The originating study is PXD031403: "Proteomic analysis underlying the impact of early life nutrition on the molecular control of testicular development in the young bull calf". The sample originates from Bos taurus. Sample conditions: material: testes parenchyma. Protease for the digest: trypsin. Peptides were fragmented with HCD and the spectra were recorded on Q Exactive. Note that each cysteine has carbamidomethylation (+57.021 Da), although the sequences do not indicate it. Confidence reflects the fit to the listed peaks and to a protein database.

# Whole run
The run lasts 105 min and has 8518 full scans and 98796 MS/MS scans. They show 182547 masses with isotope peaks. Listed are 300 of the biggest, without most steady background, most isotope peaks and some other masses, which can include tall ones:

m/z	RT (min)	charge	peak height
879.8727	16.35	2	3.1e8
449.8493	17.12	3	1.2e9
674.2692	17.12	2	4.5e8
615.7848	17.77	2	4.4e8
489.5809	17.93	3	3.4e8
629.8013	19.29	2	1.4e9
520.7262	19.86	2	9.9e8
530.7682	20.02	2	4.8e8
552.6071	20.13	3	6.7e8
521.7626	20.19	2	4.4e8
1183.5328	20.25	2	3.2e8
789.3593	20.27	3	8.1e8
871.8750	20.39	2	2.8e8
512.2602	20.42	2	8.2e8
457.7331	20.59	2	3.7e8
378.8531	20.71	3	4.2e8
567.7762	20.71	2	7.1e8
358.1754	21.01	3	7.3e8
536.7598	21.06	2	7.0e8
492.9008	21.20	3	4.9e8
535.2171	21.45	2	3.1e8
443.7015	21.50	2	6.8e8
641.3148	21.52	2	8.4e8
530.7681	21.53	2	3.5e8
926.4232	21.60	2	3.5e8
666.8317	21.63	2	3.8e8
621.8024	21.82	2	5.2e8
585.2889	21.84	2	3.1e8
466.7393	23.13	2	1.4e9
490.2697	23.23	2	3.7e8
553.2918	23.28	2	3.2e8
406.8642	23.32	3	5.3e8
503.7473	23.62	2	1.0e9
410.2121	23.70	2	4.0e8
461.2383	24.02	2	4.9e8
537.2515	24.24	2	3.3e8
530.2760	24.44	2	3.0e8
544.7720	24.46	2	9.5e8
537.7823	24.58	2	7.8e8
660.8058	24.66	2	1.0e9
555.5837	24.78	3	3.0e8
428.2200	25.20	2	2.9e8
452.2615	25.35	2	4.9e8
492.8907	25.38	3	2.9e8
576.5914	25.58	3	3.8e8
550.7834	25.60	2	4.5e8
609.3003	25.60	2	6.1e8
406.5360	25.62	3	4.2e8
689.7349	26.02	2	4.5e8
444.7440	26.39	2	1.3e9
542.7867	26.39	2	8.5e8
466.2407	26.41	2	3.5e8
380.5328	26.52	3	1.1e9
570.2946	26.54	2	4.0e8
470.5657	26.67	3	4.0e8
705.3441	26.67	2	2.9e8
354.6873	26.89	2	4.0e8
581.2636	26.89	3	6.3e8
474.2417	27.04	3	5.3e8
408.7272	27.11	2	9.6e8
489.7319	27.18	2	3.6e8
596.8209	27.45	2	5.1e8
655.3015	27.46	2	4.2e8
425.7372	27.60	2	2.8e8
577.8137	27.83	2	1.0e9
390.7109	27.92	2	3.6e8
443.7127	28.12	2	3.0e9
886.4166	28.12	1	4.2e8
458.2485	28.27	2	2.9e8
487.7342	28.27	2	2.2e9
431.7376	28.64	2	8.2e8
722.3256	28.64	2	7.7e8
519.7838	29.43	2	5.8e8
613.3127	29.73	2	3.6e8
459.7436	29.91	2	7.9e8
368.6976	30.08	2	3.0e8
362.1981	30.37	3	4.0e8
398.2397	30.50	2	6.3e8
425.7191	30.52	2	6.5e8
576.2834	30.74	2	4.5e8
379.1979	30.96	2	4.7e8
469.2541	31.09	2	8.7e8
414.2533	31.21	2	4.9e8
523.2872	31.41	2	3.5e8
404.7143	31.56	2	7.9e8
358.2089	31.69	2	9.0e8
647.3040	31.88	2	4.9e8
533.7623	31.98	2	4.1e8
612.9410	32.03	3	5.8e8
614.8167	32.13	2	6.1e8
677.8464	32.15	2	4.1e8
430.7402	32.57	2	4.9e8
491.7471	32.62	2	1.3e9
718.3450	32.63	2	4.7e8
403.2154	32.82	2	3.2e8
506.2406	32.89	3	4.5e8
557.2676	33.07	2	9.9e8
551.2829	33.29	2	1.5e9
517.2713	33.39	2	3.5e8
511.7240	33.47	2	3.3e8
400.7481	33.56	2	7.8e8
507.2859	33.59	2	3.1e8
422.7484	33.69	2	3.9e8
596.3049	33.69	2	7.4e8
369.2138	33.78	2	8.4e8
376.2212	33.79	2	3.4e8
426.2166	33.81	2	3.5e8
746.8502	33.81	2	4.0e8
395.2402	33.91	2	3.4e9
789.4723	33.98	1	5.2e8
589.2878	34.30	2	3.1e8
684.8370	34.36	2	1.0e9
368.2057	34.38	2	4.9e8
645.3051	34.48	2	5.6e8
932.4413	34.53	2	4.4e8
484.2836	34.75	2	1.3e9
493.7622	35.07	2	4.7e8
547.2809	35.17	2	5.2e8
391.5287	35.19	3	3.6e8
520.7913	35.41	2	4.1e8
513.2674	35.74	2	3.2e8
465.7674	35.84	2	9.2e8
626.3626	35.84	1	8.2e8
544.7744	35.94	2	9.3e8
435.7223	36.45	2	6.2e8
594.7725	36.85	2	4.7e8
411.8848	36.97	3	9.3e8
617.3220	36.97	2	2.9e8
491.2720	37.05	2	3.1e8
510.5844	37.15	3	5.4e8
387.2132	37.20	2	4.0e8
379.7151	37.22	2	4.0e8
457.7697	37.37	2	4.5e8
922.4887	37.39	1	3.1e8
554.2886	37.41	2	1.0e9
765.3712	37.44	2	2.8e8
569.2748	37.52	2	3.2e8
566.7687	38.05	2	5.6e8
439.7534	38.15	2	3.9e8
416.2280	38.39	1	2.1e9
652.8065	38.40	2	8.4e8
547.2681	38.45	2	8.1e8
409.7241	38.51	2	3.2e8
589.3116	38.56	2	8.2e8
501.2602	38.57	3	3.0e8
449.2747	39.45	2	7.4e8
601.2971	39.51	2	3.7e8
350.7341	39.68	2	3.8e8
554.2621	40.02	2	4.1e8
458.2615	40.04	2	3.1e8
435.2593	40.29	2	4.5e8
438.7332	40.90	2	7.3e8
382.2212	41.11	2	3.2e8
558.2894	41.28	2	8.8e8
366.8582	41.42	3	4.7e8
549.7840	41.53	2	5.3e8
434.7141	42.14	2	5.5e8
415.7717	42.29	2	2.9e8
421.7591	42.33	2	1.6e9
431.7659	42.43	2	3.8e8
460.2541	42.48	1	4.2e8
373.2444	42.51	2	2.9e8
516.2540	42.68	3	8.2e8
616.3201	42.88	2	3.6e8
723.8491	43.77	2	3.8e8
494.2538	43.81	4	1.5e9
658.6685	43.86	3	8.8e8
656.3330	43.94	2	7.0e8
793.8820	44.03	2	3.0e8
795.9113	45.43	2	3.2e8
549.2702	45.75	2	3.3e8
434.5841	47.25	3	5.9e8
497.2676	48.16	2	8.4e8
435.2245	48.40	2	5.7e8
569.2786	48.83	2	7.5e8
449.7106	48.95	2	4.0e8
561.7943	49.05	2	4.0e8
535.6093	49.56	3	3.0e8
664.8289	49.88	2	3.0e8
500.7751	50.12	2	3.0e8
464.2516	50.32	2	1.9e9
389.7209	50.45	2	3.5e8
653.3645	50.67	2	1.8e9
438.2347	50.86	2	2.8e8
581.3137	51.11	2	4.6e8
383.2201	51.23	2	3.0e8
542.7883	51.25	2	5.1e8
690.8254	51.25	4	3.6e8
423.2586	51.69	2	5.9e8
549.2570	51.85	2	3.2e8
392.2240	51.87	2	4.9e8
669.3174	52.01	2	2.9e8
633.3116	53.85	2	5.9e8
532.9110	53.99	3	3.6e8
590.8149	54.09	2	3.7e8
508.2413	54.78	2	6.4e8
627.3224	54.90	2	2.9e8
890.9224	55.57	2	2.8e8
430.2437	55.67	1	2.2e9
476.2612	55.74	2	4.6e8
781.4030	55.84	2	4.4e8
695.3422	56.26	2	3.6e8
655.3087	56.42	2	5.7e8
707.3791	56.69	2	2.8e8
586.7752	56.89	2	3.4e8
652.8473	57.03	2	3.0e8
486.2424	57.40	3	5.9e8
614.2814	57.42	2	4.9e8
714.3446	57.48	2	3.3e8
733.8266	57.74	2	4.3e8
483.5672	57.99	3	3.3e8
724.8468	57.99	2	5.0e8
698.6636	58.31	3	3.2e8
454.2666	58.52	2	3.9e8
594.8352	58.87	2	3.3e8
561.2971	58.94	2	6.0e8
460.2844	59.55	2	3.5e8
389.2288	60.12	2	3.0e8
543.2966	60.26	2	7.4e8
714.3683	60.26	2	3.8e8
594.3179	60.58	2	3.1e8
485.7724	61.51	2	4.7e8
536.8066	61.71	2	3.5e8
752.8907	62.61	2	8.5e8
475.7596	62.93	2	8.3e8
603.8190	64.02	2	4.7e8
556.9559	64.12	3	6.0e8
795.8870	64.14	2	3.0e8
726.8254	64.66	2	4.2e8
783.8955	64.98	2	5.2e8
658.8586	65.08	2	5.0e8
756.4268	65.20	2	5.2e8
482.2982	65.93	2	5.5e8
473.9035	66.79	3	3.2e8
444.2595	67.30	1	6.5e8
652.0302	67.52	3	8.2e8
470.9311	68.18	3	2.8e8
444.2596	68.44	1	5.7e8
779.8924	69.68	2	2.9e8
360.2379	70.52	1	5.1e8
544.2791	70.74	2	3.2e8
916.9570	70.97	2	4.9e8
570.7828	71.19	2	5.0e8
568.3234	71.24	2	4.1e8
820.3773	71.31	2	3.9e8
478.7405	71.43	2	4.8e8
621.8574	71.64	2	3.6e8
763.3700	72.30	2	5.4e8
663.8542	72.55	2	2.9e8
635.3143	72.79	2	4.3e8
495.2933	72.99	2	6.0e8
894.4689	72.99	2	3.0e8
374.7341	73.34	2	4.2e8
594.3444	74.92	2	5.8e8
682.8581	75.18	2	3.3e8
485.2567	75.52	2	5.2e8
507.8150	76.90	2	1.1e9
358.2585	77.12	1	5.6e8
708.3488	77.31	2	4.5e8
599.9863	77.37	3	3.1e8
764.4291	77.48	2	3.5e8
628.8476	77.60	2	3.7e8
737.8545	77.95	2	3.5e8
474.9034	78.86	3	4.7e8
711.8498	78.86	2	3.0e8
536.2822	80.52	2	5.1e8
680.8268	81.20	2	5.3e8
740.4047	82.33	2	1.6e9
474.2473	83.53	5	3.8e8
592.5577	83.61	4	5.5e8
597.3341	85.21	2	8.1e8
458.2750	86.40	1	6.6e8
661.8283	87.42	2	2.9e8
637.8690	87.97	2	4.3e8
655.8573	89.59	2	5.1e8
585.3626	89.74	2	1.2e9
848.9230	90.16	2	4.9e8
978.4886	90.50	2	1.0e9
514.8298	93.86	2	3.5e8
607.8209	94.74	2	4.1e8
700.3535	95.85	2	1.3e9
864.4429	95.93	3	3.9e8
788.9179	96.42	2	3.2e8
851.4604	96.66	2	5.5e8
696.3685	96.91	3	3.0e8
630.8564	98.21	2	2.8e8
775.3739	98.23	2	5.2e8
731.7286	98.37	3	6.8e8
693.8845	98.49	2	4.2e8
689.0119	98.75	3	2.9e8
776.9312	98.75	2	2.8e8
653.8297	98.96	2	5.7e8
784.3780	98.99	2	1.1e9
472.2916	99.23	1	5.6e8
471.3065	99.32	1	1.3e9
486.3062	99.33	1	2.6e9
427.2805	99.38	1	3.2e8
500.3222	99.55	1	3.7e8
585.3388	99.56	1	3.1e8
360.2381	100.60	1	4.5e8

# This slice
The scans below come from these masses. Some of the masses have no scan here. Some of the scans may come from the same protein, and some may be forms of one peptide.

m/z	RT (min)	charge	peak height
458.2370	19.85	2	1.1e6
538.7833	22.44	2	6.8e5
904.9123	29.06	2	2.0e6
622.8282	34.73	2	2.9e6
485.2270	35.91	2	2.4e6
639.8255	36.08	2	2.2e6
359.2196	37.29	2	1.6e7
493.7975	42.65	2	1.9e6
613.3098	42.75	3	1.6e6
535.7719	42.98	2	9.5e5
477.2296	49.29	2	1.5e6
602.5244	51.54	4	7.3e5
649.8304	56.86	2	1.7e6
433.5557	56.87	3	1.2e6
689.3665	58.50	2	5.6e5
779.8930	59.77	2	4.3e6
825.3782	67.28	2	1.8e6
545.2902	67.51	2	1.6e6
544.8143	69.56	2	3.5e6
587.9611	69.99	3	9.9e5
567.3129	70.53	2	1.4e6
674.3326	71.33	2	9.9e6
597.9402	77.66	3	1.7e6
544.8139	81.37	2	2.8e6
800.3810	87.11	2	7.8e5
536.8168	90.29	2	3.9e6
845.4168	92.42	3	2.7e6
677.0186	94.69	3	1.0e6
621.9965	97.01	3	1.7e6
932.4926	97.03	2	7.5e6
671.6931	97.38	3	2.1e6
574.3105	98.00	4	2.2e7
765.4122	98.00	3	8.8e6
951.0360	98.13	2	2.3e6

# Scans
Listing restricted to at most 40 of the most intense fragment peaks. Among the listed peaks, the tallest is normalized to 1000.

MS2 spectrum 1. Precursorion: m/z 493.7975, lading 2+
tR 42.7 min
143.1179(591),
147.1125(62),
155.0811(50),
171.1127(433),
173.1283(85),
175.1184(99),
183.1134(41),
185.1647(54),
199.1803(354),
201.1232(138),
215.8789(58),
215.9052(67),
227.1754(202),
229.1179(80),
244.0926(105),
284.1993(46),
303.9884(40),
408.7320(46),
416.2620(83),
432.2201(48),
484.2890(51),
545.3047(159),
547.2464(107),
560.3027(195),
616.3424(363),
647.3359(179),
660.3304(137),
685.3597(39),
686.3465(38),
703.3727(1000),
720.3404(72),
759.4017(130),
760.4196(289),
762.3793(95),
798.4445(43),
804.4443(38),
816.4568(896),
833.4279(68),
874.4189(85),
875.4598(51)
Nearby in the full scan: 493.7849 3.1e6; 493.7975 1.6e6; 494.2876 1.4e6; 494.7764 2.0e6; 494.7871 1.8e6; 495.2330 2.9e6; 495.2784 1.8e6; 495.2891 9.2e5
Rank 1: LLLSPSQTK
Confidence: 0.99
Interpreted peaks: 147.1125 y1, 560.3027 y5, 647.3359 y6, 760.4196 y7, 227.1754 b2, 199.1803 a2

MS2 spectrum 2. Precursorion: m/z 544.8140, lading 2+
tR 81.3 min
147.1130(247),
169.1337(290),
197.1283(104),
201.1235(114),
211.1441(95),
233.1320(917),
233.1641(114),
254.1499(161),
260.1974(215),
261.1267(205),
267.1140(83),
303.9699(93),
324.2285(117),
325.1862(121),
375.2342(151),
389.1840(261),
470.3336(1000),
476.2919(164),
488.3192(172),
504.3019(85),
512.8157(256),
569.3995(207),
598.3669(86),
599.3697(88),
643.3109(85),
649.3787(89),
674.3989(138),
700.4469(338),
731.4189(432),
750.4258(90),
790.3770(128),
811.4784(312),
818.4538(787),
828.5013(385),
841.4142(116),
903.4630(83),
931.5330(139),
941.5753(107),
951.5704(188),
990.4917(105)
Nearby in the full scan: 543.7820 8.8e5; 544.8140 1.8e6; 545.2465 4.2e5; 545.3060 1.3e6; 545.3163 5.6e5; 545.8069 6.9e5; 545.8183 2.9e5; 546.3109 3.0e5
Rank 1: M[Oxidation]LQMVPLLK
Confidence: 0.99
Interpreted peaks: 147.1130 y1, 260.1974 y2, 470.3336 y4, 569.3995 y5, 700.4469 y6, 828.5013 y7, 941.5753 y8, 261.1267 b2, 389.1840 b3, 811.4784 y7-NH3, 197.1283 b2-CH4SO, 325.1862 b3-CH4SO, 233.1320 a2, 512.8157 precursor-CH4SO^2, 211.1441 int. PL, 324.2285 int. PLL
Further peaks fit a co-eluting peptide: GTLSGWILSR (2+), giving 375.2342 y3, 488.3192 y4, 674.3989 y5, 731.4189 y6, 818.4538 y7, 931.5330 y8

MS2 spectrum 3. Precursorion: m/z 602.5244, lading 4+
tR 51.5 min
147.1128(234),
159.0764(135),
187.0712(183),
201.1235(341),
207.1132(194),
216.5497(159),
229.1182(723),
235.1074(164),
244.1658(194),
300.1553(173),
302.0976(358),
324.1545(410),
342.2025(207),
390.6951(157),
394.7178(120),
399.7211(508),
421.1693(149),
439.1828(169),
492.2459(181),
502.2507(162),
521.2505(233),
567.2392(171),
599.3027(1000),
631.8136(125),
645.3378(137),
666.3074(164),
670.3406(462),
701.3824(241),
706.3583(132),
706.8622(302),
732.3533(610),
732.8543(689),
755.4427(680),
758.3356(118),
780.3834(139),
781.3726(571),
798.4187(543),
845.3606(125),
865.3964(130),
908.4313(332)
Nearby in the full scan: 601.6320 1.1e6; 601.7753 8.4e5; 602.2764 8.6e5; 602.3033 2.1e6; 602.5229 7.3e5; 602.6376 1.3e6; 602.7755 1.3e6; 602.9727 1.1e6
Rank 1: EVREDESPSDVRTEMEMAAPK picked at isotope +1
Confidence: 0.70
Interpreted peaks: 147.1128 y1, 244.1658 y2, 631.8136 y11^2, 781.3726 y14^2, 521.2505 y14^3, 229.1182 b2, 758.3356 b6, 845.3606 b7, 201.1235 a2

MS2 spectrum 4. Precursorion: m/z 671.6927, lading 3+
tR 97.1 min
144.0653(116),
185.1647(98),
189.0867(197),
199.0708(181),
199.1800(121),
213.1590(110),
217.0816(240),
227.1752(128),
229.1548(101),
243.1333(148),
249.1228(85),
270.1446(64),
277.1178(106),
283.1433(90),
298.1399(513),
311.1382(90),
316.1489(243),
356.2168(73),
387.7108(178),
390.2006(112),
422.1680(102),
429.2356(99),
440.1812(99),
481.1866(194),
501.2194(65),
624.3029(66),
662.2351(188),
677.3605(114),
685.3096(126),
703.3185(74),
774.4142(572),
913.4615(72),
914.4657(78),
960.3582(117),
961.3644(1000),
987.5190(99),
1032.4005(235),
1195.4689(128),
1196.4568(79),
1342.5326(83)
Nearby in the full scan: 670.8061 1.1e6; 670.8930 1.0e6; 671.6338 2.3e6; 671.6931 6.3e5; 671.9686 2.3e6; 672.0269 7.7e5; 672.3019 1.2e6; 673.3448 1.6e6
Rank 1: MFHTSVPLLNVPPELYR
Confidence: 0.90
Interpreted peaks: 677.3605 y5, 774.4142 y6, 387.7108 y6^2, 987.5190 y8, 703.3185 b6, 913.4615 b8, 685.3096 b6-H2O, 914.4657 b8 M+1

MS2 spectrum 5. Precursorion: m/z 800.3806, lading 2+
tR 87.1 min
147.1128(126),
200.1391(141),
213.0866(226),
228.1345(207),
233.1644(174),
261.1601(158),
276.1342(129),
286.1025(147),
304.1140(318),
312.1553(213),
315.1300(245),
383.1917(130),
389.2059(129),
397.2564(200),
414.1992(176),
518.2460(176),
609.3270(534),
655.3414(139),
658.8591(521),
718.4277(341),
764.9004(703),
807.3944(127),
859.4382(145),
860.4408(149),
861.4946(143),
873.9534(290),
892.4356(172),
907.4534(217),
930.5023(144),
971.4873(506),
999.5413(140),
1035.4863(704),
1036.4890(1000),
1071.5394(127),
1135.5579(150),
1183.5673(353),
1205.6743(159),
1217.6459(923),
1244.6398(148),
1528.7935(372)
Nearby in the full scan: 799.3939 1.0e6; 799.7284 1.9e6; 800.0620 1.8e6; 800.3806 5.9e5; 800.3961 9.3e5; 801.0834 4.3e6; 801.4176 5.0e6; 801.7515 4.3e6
Rank 1: TSDIFEAEFANDLK
Confidence: 0.90
Interpreted peaks: 147.1128 y1, 907.4534 y8, 1036.4890 y9, 1183.5673 y10, 304.1140 b3, 286.1025 b3-H2O

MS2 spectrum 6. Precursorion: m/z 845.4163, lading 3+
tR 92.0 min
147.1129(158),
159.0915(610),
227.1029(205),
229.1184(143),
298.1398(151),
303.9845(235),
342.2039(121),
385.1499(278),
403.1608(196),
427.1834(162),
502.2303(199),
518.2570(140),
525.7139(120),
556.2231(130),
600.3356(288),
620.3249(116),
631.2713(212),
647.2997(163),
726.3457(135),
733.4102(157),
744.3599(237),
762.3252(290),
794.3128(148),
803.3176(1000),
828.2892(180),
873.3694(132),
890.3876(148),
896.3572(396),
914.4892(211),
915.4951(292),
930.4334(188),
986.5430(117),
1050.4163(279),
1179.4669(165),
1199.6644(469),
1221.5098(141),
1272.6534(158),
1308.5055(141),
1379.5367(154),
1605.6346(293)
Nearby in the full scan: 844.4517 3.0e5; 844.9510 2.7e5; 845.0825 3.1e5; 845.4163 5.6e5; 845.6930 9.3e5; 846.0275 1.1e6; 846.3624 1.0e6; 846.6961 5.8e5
Rank 1: FSPEGGEETESAIPGQAILEAATTK picked at isotope +1
Confidence: 0.90
Interpreted peaks: 147.1129 y1, 620.3249 y6, 733.4102 y7, 1199.6644 y12, 600.3356 y12^2

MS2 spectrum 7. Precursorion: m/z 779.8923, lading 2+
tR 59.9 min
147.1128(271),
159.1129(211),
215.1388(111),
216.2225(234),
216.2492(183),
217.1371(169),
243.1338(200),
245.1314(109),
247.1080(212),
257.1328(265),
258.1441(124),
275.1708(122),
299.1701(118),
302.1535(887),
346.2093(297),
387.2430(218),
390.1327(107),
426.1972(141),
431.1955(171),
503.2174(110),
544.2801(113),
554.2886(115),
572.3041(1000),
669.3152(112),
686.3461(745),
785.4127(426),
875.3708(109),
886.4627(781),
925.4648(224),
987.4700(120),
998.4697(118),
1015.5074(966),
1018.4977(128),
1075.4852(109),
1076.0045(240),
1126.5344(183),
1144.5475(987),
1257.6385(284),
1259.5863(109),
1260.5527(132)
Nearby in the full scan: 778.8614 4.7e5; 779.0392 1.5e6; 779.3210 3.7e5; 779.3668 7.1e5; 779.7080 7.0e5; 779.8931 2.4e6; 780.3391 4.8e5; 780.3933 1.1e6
Rank 1: LGMLEETVNPEAQK
Confidence: 0.99
Interpreted peaks: 147.1128 y1, 275.1708 y2, 346.2093 y3, 572.3041 y5, 686.3461 y6, 785.4127 y7, 886.4627 y8, 1015.5074 y9, 1144.5475 y10, 1257.6385 y11, 302.1535 b3, 544.2801 b5, 258.1441 y2-NH3, 554.2886 y5-H2O, 669.3152 y6-NH3, 998.4697 y9-NH3, 1126.5344 y10-H2O, 215.1388 int. LE-CO, 217.1371 int. ML-CO, 243.1338 int. LE, 245.1314 int. ML, 426.1972 int. PEAQ, 431.1955 int. GMLE, 503.2174 int. MLEE

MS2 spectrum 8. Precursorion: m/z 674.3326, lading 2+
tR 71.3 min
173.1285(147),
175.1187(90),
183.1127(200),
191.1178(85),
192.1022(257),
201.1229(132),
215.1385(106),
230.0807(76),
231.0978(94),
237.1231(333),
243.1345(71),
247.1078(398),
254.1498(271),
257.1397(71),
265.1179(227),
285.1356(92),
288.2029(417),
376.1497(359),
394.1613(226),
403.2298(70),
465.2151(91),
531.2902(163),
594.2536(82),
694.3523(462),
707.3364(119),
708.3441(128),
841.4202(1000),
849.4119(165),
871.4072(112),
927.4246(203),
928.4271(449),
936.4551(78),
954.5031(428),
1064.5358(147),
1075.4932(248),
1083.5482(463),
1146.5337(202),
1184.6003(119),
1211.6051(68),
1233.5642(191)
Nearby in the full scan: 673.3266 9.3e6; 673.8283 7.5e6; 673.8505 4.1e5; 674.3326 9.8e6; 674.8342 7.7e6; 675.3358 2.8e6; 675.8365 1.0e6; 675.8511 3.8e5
Rank 1: YTEIFYQDLR
Confidence: 0.99
Interpreted peaks: 175.1187 y1, 288.2029 y2, 403.2298 y3, 531.2902 y4, 694.3523 y5, 841.4202 y6, 954.5031 y7, 1083.5482 y8, 1184.6003 y9, 265.1179 b2, 394.1613 b3, 247.1078 b2-H2O, 376.1497 b3-H2O, 927.4246 b7-H2O, 237.1231 a2, 215.1385 int. EI-CO, 231.0978 int. TE, 243.1345 int. EI

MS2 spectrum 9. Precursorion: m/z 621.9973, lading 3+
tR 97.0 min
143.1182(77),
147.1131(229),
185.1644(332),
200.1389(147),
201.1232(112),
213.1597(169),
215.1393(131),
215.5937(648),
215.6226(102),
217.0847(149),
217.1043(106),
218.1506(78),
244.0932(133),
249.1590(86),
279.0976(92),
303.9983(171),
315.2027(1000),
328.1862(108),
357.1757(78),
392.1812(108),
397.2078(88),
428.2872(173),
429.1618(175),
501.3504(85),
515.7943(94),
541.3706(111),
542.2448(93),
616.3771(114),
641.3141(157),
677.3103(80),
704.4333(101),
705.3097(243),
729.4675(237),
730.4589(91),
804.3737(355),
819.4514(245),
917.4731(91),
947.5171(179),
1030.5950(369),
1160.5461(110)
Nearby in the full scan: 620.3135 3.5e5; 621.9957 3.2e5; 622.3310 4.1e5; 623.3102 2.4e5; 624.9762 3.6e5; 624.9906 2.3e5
Rank 1: YPESDLVLQDYLIPAK
Confidence: 0.99
Interpreted peaks: 147.1131 y1, 218.1506 y2, 315.2027 y3, 428.2872 y4, 541.3706 y5, 704.4333 y6, 947.5171 y8, 705.3097 b6, 804.3737 b7, 1160.5461 b10, 200.1389 y2-H2O, 201.1232 y2-NH3, 677.3103 a6, 185.1644 int. LV-CO, 213.1597 int. LV, 244.0932 int. QD, 279.0976 int. DY, 328.1862 int. DLV, 357.1757 int. LQD, 392.1812 int. DYL, 429.1618 int. PESD, 542.2448 int. PESDL, 641.3141 int. PESDLV

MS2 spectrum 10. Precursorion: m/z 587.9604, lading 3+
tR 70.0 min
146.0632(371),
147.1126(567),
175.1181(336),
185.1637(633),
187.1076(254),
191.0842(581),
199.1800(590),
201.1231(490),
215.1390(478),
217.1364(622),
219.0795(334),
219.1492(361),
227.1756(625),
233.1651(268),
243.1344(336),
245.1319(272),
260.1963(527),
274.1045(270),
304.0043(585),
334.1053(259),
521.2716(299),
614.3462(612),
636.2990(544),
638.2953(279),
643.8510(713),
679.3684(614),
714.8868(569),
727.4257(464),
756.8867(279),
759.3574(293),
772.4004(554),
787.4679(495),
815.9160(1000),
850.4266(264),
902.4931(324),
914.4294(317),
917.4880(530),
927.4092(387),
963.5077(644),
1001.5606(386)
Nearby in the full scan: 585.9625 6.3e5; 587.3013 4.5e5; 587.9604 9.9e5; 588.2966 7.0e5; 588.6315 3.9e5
Rank 1: MSDAAGDIVDIREEIK
Confidence: 0.99
Interpreted peaks: 147.1126 y1, 260.1963 y2, 787.4679 y6, 902.4931 y7, 1001.5606 y8, 643.8510 y11^2, 679.3684 y12^2, 714.8868 y13^2, 772.4004 y14^2, 815.9160 y15^2, 219.0795 b2, 334.1053 b3, 191.0842 a2, 274.1045 int. SDA

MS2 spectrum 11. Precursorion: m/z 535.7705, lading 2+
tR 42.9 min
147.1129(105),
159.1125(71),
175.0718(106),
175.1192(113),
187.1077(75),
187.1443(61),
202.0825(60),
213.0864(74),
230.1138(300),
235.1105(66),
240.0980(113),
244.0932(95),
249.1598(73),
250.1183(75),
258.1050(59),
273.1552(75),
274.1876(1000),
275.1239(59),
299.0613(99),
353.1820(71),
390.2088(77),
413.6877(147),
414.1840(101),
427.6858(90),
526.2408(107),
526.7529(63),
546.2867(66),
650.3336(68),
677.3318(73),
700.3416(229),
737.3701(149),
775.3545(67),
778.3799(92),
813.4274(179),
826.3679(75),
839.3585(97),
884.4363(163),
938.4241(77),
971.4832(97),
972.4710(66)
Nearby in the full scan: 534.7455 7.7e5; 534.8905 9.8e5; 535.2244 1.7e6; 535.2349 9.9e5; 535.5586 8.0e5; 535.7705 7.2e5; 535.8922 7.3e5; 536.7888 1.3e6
Rank 1: VSFSTSDISK
Confidence: 0.99
Interpreted peaks: 147.1129 y1, 650.3336 y6, 737.3701 y7, 884.4363 y8, 187.1077 b2, 159.1125 a2

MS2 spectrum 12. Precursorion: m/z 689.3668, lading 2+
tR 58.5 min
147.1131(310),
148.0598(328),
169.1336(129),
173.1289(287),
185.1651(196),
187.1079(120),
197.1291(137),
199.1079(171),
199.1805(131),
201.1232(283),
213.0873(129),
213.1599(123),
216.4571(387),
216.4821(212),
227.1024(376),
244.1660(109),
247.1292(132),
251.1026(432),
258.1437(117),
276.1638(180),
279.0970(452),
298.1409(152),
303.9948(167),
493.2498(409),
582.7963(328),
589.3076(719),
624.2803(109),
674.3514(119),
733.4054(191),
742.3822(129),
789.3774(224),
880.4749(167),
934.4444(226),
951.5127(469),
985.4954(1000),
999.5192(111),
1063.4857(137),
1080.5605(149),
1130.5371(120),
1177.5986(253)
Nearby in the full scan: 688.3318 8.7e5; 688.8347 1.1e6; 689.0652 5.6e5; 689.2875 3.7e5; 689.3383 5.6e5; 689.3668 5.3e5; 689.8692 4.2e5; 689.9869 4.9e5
Rank 1: VTPEAFSGTVIEK
Confidence: 0.99
Interpreted peaks: 147.1131 y1, 733.4054 y7, 880.4749 y8, 951.5127 y9, 1080.5605 y10, 1177.5986 y11, 589.3076 y11^2, 201.1232 b2, 789.3774 b8, 258.1437 y2-H2O, 173.1289 a2, 298.1409 int. PEA

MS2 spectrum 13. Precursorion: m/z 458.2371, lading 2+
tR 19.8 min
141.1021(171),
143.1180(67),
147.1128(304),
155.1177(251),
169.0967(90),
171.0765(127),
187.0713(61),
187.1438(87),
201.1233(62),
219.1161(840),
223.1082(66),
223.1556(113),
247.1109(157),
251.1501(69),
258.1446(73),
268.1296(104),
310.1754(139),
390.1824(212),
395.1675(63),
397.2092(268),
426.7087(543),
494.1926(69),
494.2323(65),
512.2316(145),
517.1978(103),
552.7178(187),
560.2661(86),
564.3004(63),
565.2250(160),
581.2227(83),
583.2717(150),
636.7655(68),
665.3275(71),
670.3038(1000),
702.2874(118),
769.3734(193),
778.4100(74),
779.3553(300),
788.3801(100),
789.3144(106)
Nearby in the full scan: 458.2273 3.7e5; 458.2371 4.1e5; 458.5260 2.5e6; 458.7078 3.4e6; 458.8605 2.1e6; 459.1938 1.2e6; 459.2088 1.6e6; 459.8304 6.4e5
Rank 1: HIENFQK
Confidence: 0.90
Interpreted peaks: 147.1128 y1, 665.3275 y5, 778.4100 y6, 251.1501 b2, 494.2323 b4, 769.3734 b6, 258.1446 y2-NH3, 223.1556 a2

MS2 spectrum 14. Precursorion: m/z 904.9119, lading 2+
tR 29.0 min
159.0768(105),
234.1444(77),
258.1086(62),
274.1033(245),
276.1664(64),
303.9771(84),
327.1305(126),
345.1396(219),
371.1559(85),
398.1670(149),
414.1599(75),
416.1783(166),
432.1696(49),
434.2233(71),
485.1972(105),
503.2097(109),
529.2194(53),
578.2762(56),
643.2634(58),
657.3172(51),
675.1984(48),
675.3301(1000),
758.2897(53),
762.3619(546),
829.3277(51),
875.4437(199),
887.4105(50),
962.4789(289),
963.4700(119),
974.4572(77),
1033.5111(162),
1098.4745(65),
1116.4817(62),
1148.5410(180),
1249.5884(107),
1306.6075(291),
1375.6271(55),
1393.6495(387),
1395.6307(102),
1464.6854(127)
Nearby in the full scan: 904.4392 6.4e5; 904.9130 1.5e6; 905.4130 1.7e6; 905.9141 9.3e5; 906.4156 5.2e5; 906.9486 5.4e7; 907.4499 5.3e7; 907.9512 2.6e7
Rank 1: SADAASGTDASLSPGSAESK
Confidence: 0.99
Interpreted peaks: 234.1444 y2, 434.2233 y4, 578.2762 y6, 675.3301 y7, 762.3619 y8, 875.4437 y9, 962.4789 y10, 1033.5111 y11, 1148.5410 y12, 1249.5884 y13, 1306.6075 y14, 1393.6495 y15, 1464.6854 y16, 159.0768 b2, 274.1033 b3, 345.1396 b4, 416.1783 b5, 503.2097 b6, 657.3172 y7-H2O, 1375.6271 y15-H2O, 327.1305 b4-H2O, 398.1670 b5-H2O, 485.1972 b6-H2O, 643.2634 b8-H2O, 758.2897 b9-H2O, 829.3277 b10-H2O, 1116.4817 b13-H2O, 258.1086 int. ADA

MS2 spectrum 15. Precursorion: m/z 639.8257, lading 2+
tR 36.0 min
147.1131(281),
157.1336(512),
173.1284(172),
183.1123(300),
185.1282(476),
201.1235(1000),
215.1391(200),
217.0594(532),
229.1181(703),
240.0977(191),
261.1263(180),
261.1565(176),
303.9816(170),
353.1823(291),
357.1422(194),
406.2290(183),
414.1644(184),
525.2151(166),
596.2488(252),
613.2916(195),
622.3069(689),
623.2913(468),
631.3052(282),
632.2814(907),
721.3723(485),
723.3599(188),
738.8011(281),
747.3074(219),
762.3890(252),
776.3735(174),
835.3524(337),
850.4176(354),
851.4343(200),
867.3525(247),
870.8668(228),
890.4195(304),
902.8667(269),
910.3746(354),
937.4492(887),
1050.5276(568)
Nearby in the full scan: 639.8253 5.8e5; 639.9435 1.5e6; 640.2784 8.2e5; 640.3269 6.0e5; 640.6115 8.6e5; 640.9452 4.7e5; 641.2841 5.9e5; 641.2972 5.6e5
Rank 1: EVLSEVSEGTTK
Confidence: 0.99
Interpreted peaks: 147.1131 y1, 406.2290 y4, 622.3069 y6, 721.3723 y7, 850.4176 y8, 937.4492 y9, 1050.5276 y10, 229.1181 b2, 201.1235 a2, 631.3052 precursor-NH3^2

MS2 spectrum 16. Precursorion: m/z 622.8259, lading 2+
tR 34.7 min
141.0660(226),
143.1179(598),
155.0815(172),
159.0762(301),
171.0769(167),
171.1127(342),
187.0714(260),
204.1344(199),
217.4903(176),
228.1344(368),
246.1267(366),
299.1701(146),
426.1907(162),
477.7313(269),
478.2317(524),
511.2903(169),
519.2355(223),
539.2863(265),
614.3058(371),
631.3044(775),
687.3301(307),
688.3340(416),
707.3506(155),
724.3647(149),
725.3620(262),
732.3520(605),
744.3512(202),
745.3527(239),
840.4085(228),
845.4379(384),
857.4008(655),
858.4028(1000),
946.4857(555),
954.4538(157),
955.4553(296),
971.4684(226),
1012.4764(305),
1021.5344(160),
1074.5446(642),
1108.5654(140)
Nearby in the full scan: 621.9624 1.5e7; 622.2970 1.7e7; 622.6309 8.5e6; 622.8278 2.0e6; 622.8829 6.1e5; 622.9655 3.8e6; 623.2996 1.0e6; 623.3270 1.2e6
Rank 1: AVGATLTPTEER
Confidence: 0.99
Interpreted peaks: 631.3044 y5, 732.3520 y6, 845.4379 y7, 946.4857 y8, 1074.5446 y10, 171.1127 b2, 228.1344 b3, 299.1701 b4, 143.1179 a2

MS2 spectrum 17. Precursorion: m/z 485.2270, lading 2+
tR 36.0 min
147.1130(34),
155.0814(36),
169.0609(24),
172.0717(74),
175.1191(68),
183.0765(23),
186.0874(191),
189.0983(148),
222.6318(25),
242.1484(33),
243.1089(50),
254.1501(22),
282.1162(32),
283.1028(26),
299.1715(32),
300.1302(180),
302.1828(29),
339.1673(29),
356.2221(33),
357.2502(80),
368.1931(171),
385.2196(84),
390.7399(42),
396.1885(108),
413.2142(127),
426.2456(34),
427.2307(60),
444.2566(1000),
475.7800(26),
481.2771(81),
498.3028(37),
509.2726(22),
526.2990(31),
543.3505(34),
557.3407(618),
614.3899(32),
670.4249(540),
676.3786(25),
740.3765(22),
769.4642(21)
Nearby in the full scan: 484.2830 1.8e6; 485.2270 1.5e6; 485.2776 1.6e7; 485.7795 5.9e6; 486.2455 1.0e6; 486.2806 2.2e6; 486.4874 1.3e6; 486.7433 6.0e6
Rank 1: NDGTFLM[Oxidation]R
Confidence: 0.90
Interpreted peaks: 175.1191 y1, 740.3765 y6, 676.3786 y6-CH4SO
Further peaks fit a co-eluting peptide: GGGQIIPTAR (2+), giving 172.0717 b3, 300.1302 b4, 413.2142 b5, 444.2566 y4, 526.2990 b6, 557.3407 y5, 670.4249 y6

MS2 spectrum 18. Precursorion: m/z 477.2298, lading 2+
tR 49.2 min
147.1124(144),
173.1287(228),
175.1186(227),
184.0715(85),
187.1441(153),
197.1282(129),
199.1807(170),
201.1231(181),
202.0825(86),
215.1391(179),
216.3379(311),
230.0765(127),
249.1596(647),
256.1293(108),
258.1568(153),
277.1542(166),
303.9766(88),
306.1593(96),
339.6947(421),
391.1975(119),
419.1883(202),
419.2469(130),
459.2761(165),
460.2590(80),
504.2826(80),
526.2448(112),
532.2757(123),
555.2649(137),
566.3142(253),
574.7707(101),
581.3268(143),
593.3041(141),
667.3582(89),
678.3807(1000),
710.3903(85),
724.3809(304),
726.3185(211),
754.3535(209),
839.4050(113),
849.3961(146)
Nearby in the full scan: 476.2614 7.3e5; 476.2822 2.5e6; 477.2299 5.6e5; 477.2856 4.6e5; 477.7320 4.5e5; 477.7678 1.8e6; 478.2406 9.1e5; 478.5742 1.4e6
Rank 1: NDGTFLMR
Confidence: 0.99
Interpreted peaks: 175.1186 y1, 306.1593 y2, 419.2469 y3, 566.3142 y4, 667.3582 y5, 724.3809 y6, 839.4050 y7, 230.0765 b2, 202.0825 a2

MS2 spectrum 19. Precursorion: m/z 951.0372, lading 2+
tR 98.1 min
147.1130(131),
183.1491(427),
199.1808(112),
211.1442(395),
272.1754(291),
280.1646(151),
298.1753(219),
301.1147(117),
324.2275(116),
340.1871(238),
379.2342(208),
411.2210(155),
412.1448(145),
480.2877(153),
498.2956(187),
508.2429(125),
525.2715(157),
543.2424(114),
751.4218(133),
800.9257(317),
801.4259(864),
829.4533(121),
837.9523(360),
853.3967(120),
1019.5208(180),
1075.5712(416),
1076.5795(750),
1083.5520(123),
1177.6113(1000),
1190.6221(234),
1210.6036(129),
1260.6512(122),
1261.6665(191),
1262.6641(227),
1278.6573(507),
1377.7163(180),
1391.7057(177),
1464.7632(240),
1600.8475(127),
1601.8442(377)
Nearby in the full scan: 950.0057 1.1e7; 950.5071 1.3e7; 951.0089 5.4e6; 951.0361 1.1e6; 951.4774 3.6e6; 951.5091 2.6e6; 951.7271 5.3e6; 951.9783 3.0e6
Rank 1: LLPLSVTPEAFSGTVIEK
Confidence: 0.90
Interpreted peaks: 147.1130 y1, 1177.6113 y11, 1278.6573 y12, 1377.7163 y13, 1464.7632 y14, 837.9523 y16^2, 324.2275 b3, 1260.6512 y12-H2O, 199.1808 a2, 280.1646 int. PLS-H2O, 298.1753 int. PLS, 498.2956 int. PLSVT

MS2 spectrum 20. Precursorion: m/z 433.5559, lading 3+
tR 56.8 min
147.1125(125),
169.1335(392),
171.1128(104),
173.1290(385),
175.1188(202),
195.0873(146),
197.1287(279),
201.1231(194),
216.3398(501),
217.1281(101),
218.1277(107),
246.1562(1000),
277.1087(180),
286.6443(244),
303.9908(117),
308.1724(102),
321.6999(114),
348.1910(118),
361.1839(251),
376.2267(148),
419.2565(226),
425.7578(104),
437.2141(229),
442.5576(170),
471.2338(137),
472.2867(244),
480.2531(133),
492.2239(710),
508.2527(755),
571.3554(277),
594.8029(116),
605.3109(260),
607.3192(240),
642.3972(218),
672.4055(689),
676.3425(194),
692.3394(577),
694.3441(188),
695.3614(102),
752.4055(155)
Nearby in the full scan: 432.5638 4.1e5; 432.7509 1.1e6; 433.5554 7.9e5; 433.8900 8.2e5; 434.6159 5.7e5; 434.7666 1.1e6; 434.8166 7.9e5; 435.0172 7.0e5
Rank 1: HGLEAVSIMDAR
Confidence: 0.99
Interpreted peaks: 175.1188 y1, 246.1562 y2, 361.1839 y3, 492.2239 y4, 605.3109 y5, 692.3394 y6, 195.0873 b2, 308.1724 b3, 437.2141 b4, 508.2527 b5, 607.3192 b6, 694.3441 b7, 676.3425 b7-H2O, 480.2531 a5, 171.1128 int. GL, 173.1290 int. SI-CO, 201.1231 int. SI

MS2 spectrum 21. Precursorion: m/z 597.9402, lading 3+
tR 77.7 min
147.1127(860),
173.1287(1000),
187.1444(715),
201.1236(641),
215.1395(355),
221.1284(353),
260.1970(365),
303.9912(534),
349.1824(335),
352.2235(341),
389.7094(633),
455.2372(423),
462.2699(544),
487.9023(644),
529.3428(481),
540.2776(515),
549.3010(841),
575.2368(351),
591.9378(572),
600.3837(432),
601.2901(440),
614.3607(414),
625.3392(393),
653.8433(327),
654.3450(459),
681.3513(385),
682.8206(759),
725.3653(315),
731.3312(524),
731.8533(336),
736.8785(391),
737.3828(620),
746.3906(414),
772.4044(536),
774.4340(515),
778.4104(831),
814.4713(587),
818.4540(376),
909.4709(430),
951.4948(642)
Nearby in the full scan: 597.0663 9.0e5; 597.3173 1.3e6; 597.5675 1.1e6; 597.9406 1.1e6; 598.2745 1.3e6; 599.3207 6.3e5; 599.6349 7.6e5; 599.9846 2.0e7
Rank 1: QDSPYYEHFYMALK
Confidence: 0.99
Interpreted peaks: 147.1127 y1, 260.1970 y2, 462.2699 y4, 625.3392 y5, 772.4044 y6, 909.4709 y7, 455.2372 y7^2, 601.2901 y9^2, 682.8206 y10^2, 487.9023 y11^3, 575.2368 b9-H2O^2, 591.9378 precursor-H2O^3

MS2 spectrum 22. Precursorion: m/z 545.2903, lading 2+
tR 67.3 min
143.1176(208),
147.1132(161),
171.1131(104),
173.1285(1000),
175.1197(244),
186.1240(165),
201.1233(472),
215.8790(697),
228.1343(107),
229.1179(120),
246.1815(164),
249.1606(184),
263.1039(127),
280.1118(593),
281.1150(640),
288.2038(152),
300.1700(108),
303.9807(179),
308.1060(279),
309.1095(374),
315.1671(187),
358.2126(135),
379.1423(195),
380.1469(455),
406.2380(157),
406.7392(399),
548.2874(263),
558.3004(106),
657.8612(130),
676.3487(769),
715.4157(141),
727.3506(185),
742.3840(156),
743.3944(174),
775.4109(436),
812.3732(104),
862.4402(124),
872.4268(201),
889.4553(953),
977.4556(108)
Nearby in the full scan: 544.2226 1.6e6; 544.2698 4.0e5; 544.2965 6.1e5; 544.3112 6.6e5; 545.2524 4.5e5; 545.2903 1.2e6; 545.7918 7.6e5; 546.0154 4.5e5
Rank 1: SLNVQEMLR
Confidence: 0.99
Interpreted peaks: 175.1197 y1, 288.2038 y2, 548.2874 y4, 676.3487 y5, 775.4109 y6, 889.4553 y7, 201.1233 b2, 315.1671 b3, 872.4268 y7-NH3, 173.1285 a2, 228.1343 int. LN

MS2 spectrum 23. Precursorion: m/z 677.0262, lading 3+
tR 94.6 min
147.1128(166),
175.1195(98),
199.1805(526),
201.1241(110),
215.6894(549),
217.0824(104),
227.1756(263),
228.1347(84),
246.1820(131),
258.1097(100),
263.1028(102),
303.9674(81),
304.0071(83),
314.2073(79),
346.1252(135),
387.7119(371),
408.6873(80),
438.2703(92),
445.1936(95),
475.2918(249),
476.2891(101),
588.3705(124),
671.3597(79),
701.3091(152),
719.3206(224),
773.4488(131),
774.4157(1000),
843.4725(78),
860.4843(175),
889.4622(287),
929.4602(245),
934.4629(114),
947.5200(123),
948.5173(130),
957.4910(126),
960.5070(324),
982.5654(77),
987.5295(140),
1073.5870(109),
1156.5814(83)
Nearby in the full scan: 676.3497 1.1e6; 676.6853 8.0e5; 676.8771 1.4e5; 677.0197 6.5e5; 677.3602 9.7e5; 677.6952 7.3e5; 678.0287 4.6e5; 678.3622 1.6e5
Against scan 4, this peptide measures about 16.00 Da heavier. Shared peaks include that scan's y6, y6^2 and y8. Moved by the same mass: that scan's b6 to 719.3206, b8 to 929.4602.
Rank 1: M[Oxidation]FHTSVPLLNVPPELYR
Confidence: 0.90
Interpreted peaks: 175.1195 y1, 774.4157 y6, 387.7119 y6^2, 987.5295 y8, 719.3206 b6, 408.6873 b7^2, 929.4602 b8, 1156.5814 b10, 258.1097 b4-H2O^2, 701.3091 b6-H2O, 438.2703 int. PLLN
Further peaks fit a co-eluting peptide: LLSEEVFDFSSGQITQVK (3+), giving 147.1128 y1, 227.1756 b2, 246.1820 y2, 314.2073 b3, 475.2918 y4, 588.3705 y5, 671.3597 b6, 773.4488 y7, 860.4843 y8, 947.5200 y9

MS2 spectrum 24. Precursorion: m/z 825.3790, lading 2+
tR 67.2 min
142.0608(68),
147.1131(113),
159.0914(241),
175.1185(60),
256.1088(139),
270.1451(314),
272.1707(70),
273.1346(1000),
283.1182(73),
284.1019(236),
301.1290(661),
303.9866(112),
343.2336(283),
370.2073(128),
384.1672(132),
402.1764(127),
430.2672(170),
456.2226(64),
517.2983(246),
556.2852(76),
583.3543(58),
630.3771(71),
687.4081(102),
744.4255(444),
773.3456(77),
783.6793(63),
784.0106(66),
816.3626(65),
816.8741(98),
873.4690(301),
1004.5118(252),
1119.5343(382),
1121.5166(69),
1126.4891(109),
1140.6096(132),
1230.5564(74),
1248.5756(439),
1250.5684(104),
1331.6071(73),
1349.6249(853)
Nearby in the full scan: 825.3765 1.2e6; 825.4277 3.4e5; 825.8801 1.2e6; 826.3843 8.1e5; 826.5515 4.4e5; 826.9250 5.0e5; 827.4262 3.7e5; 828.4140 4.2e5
Rank 1: NWTEDMEGGISSPVK
Confidence: 0.99
Interpreted peaks: 147.1131 y1, 343.2336 y3, 430.2672 y4, 517.2983 y5, 630.3771 y6, 687.4081 y7, 744.4255 y8, 873.4690 y9, 1004.5118 y10, 1119.5343 y11, 1248.5756 y12, 1349.6249 y13, 301.1290 b2, 402.1764 b3, 1230.5564 y12-H2O, 1331.6071 y13-H2O, 283.1182 b2-H2O, 284.1019 b2-NH3, 384.1672 b3-H2O, 273.1346 a2, 816.3626 precursor-H2O^2, 159.0914 Imm-W

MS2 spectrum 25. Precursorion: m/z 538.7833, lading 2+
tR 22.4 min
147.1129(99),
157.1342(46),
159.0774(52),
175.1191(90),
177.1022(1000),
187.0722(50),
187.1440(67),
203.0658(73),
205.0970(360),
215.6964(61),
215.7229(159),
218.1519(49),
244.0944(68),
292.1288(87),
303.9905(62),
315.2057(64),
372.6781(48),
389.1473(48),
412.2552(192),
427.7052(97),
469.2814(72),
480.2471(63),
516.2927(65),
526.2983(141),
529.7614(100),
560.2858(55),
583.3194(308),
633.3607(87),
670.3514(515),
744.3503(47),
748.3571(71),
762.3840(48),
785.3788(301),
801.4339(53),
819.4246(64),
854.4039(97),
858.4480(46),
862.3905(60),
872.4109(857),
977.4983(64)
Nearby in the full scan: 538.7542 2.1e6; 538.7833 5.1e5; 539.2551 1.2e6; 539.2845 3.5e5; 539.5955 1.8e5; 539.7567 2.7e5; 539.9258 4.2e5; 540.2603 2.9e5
Rank 1: VGTGEGAGISTK
Confidence: 0.90
Interpreted peaks: 147.1129 y1, 633.3607 y7, 762.3840 y8, 819.4246 y9, 977.4983 y11, 480.2471 y11-H2O^2

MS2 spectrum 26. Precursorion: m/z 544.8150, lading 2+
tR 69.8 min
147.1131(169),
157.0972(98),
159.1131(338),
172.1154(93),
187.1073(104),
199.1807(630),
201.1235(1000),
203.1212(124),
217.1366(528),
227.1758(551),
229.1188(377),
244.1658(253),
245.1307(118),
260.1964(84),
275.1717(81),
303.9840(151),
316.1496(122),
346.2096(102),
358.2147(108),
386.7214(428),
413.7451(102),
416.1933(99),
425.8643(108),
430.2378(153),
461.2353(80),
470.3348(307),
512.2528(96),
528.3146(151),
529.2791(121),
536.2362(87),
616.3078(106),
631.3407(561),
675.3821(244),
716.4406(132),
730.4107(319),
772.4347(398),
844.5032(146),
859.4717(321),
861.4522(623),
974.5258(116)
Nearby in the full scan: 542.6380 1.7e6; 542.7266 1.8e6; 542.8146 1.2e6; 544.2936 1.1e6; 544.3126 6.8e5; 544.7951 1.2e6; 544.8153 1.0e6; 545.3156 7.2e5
Same precursor as scan 2, but 11 min earlier. A modification may sit on another residue here, which would move the fragments between the two sites. Shared peaks include that scan's y1, y2 and y4.
Rank 1: MLQM[Oxidation]VPLLK
Confidence: 0.85
Interpreted peaks: 147.1131 y1, 260.1964 y2, 470.3348 y4, 716.4406 y6, 844.5032 y7, 245.1307 b2, 217.1366 a2
Further peaks fit a co-eluting peptide: DISPFGNIPK (2+), giving 229.1188 b2, 244.1658 y2, 316.1496 b3, 528.3146 y5, 675.3821 y6, 772.4347 y7, 859.4717 y8

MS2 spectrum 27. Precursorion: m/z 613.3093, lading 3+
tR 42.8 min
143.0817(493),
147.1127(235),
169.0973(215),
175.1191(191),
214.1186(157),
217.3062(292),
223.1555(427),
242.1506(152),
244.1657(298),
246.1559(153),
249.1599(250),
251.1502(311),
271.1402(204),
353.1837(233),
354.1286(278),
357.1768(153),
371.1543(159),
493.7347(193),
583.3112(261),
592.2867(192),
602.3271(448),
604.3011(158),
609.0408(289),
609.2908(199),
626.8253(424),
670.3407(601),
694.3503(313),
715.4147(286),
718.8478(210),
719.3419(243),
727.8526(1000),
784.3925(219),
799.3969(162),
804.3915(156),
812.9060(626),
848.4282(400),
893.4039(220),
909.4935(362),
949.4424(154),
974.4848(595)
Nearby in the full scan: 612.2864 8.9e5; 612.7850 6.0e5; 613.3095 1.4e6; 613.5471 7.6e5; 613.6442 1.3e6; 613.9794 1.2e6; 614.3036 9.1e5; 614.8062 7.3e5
Rank 1: AAAGLDSSGAQGHLGELQR
Confidence: 0.99
Interpreted peaks: 175.1191 y1, 602.3271 y5, 715.4147 y6, 909.4935 y8, 583.3112 y11^2, 626.8253 y12^2, 670.3407 y13^2, 727.8526 y14^2, 784.3925 y15^2, 812.9060 y16^2, 848.4282 y17^2, 143.0817 b2, 214.1186 b3, 271.1402 b4, 718.8478 y14-H2O^2, 719.3419 y14-NH3^2, 804.3915 y16-NH3^2, 223.1555 int. HL-CO, 242.1506 int. LQ, 251.1502 int. HL, 357.1768 int. AGLD

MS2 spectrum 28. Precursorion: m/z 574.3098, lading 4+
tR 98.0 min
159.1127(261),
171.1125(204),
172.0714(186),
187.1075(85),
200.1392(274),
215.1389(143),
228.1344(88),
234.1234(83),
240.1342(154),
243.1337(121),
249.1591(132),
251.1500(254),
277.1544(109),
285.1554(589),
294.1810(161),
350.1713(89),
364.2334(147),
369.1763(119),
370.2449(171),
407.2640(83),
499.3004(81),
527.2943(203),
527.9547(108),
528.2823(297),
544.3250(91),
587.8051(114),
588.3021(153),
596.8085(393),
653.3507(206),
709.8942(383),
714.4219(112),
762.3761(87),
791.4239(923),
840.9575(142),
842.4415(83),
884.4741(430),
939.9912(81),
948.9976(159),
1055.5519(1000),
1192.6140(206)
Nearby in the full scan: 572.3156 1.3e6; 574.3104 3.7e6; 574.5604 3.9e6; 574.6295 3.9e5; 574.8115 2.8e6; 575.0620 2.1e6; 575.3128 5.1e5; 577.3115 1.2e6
Rank 1: LGNLESVYIIHPEDVAHLFK
Confidence: 0.99
Interpreted peaks: 294.1810 y2, 407.2640 y3, 544.3250 y4, 714.4219 y6, 277.1544 y7^3, 1055.5519 y9, 528.2823 y9^2, 1192.6140 y10, 596.8085 y10^2, 653.3507 y11^2, 709.8942 y12^2, 791.4239 y13^2, 527.9547 y13^3, 840.9575 y14^2, 884.4741 y15^2, 948.9976 y16^2, 171.1125 b2, 285.1554 b3, 527.2943 y4-NH3, 587.8051 y10-H2O^2, 588.3021 y10-NH3^2, 939.9912 y16-H2O^2, 159.1127 int. SV-CO, 172.0714 int. GN, 187.1075 int. SV, 200.1392 int. NL-CO, 215.1389 int. LE-CO, 228.1344 int. NL, 243.1337 int. LE, 251.1500 int. IH, 350.1713 int. SVY, 364.2334 int. IIH

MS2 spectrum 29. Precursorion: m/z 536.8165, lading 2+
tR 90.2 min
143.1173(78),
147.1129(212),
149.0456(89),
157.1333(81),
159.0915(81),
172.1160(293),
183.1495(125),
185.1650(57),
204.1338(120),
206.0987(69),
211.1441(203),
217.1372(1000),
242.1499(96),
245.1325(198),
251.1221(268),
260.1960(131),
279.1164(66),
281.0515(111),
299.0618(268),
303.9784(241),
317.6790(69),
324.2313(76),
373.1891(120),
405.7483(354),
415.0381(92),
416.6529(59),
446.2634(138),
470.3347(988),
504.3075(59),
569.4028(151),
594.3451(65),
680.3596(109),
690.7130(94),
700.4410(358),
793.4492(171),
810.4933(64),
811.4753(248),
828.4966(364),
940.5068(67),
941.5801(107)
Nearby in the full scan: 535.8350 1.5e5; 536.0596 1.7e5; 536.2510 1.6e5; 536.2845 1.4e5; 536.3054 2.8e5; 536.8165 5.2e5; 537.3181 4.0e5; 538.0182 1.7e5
Compared with scan 2, the neutral mass is about 15.99 Da lighter. Recurring here: that scan's y1, y2, y4, y5, y6, y7 and y8. Shifted by that mass: that scan's b2 to 245.1325, b3 to 373.1891.
Rank 1: MLQMVPLLK
Confidence: 0.99
Interpreted peaks: 147.1129 y1, 260.1960 y2, 470.3347 y4, 569.4028 y5, 700.4410 y6, 828.4966 y7, 941.5801 y8, 245.1325 b2, 373.1891 b3, 811.4753 y7-NH3, 217.1372 a2, 183.1495 int. PL-CO, 211.1441 int. PL, 242.1499 int. LQ
Further peaks fit a co-eluting peptide: MFLSFPTTK (2+), giving 279.1164 b2, 446.2634 y4, 680.3596 y6, 793.4492 y7, 940.5068 y8

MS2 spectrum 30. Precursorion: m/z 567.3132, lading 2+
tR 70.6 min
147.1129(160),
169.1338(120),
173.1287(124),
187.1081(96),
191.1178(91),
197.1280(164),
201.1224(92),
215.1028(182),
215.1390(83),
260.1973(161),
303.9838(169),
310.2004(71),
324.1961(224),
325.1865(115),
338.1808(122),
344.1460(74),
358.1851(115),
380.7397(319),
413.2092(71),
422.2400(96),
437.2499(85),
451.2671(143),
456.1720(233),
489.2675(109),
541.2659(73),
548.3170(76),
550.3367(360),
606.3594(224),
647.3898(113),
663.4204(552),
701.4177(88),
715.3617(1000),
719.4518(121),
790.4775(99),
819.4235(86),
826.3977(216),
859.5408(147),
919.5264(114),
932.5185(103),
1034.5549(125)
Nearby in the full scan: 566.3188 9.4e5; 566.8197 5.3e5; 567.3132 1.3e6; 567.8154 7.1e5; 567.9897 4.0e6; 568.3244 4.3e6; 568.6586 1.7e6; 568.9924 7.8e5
Rank 1: VDEAIALFQK
Confidence: 0.99
Interpreted peaks: 147.1129 y1, 422.2400 y3, 606.3594 y5, 719.4518 y6, 790.4775 y7, 919.5264 y8, 1034.5549 y9, 215.1028 b2, 344.1460 b3, 187.1081 a2
Further peaks fit a co-eluting peptide: ISHLVLPVQPENDLK (3+), giving 201.1224 b2, 260.1973 y2, 338.1808 b3, 451.2671 b4, 489.2675 y4, 550.3367 b5, 663.4204 b6, 715.3617 y6, 859.5408 b8

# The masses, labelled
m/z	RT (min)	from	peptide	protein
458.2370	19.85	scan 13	HIENFQK	CYP11A1
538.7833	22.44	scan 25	VGTGEGAGISTK	CYP11A1
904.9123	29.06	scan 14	SADAASGTDASLSPGSAESK	MYO9B
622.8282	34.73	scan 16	AVGATLTPTEER	MYO9B
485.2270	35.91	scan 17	NDGTFLM[Oxidation]R	POGLUT3
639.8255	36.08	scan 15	EVLSEVSEGTTK	URI1
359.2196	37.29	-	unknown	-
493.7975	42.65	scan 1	LLLSPSQTK	MYO9B
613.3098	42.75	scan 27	AAAGLDSSGAQGHLGELQR	MYO9B
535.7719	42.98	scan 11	VSFSTSDISK	MYO9B
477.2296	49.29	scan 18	NDGTFLMR	POGLUT3
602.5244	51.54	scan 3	EVREDESPSDVRTEMEMAAPK picked at isotope +1 (uncertain)	MYO9B, if the peptide is right
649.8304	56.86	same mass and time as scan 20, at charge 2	HGLEAVSIMDAR	VARS1
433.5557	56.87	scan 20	HGLEAVSIMDAR	VARS1
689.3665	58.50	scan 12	VTPEAFSGTVIEK	URI1
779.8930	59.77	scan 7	LGMLEETVNPEAQK	CYP11A1
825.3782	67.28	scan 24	NWTEDMEGGISSPVK	NFIC
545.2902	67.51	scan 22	SLNVQEMLR	CYP11A1
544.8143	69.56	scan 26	MLQM[Oxidation]VPLLK	CYP11A1
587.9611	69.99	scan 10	MSDAAGDIVDIREEIK	URI1
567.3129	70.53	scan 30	VDEAIALFQK	VARS1
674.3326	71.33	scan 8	YTEIFYQDLR	CYP11A1
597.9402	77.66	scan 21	QDSPYYEHFYMALK	POGLUT3
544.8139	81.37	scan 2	M[Oxidation]LQMVPLLK	CYP11A1
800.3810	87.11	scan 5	TSDIFEAEFANDLK	URI1
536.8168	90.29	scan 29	MLQMVPLLK	CYP11A1
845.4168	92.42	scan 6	FSPEGGEETESAIPGQAILEAATTK picked at isotope +1	MYO9B
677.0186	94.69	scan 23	M[Oxidation]FHTSVPLLNVPPELYR	CYP11A1
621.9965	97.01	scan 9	YPESDLVLQDYLIPAK	CYP11A1
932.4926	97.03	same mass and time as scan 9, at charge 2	YPESDLVLQDYLIPAK	CYP11A1
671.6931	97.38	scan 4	MFHTSVPLLNVPPELYR	CYP11A1
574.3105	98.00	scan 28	LGNLESVYIIHPEDVAHLFK	CYP11A1
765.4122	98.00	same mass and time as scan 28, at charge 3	LGNLESVYIIHPEDVAHLFK	CYP11A1
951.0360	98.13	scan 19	LLPLSVTPEAFSGTVIEK	URI1

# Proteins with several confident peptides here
- Scans 1, 6, 11, 14, 16 and 27: 6 peptides of Myosin IXB (MYO9B, E1BNV7). These scans cover residues 716-734, 1341-1352, 1354-1372, 1395-1414 and 1430-1454 of its 2160 residues. Scan 3 may belong here too.
- Scans 2, 4, 7, 8, 9, 13, 22, 23, 25, 26, 28 and 29: 9 peptides of Cholesterol side-chain cleavage enzyme, mitochondrial (CYP11A1, P00189). These scans cover residues 32-43, 78-84, 93-112, 219-232, 240-256, 280-289, 344-352, 369-377 and 396-411 of its 520 residues.
- Scans 5, 10, 12, 15 and 19: 5 peptides of Unconventional prefoldin RPB5 interactor (URI1, Q3B7M7). These scans cover residues 143-158, 179-192, 456-473 and 499-510 of its 524 residues.
- Scans 17, 18 and 21: 2 peptides of Protein O-glucosyltransferase 3 (POGLUT3, A0ABI0NR43). These scans cover residues 156-163 and 456-469 of its 568 residues.
- Scans 20 and 30: 2 peptides of Valine--tRNA ligase (VARS1, E1BLV6). These scans cover residues 608-619 and 1254-1263 of its 1265 residues.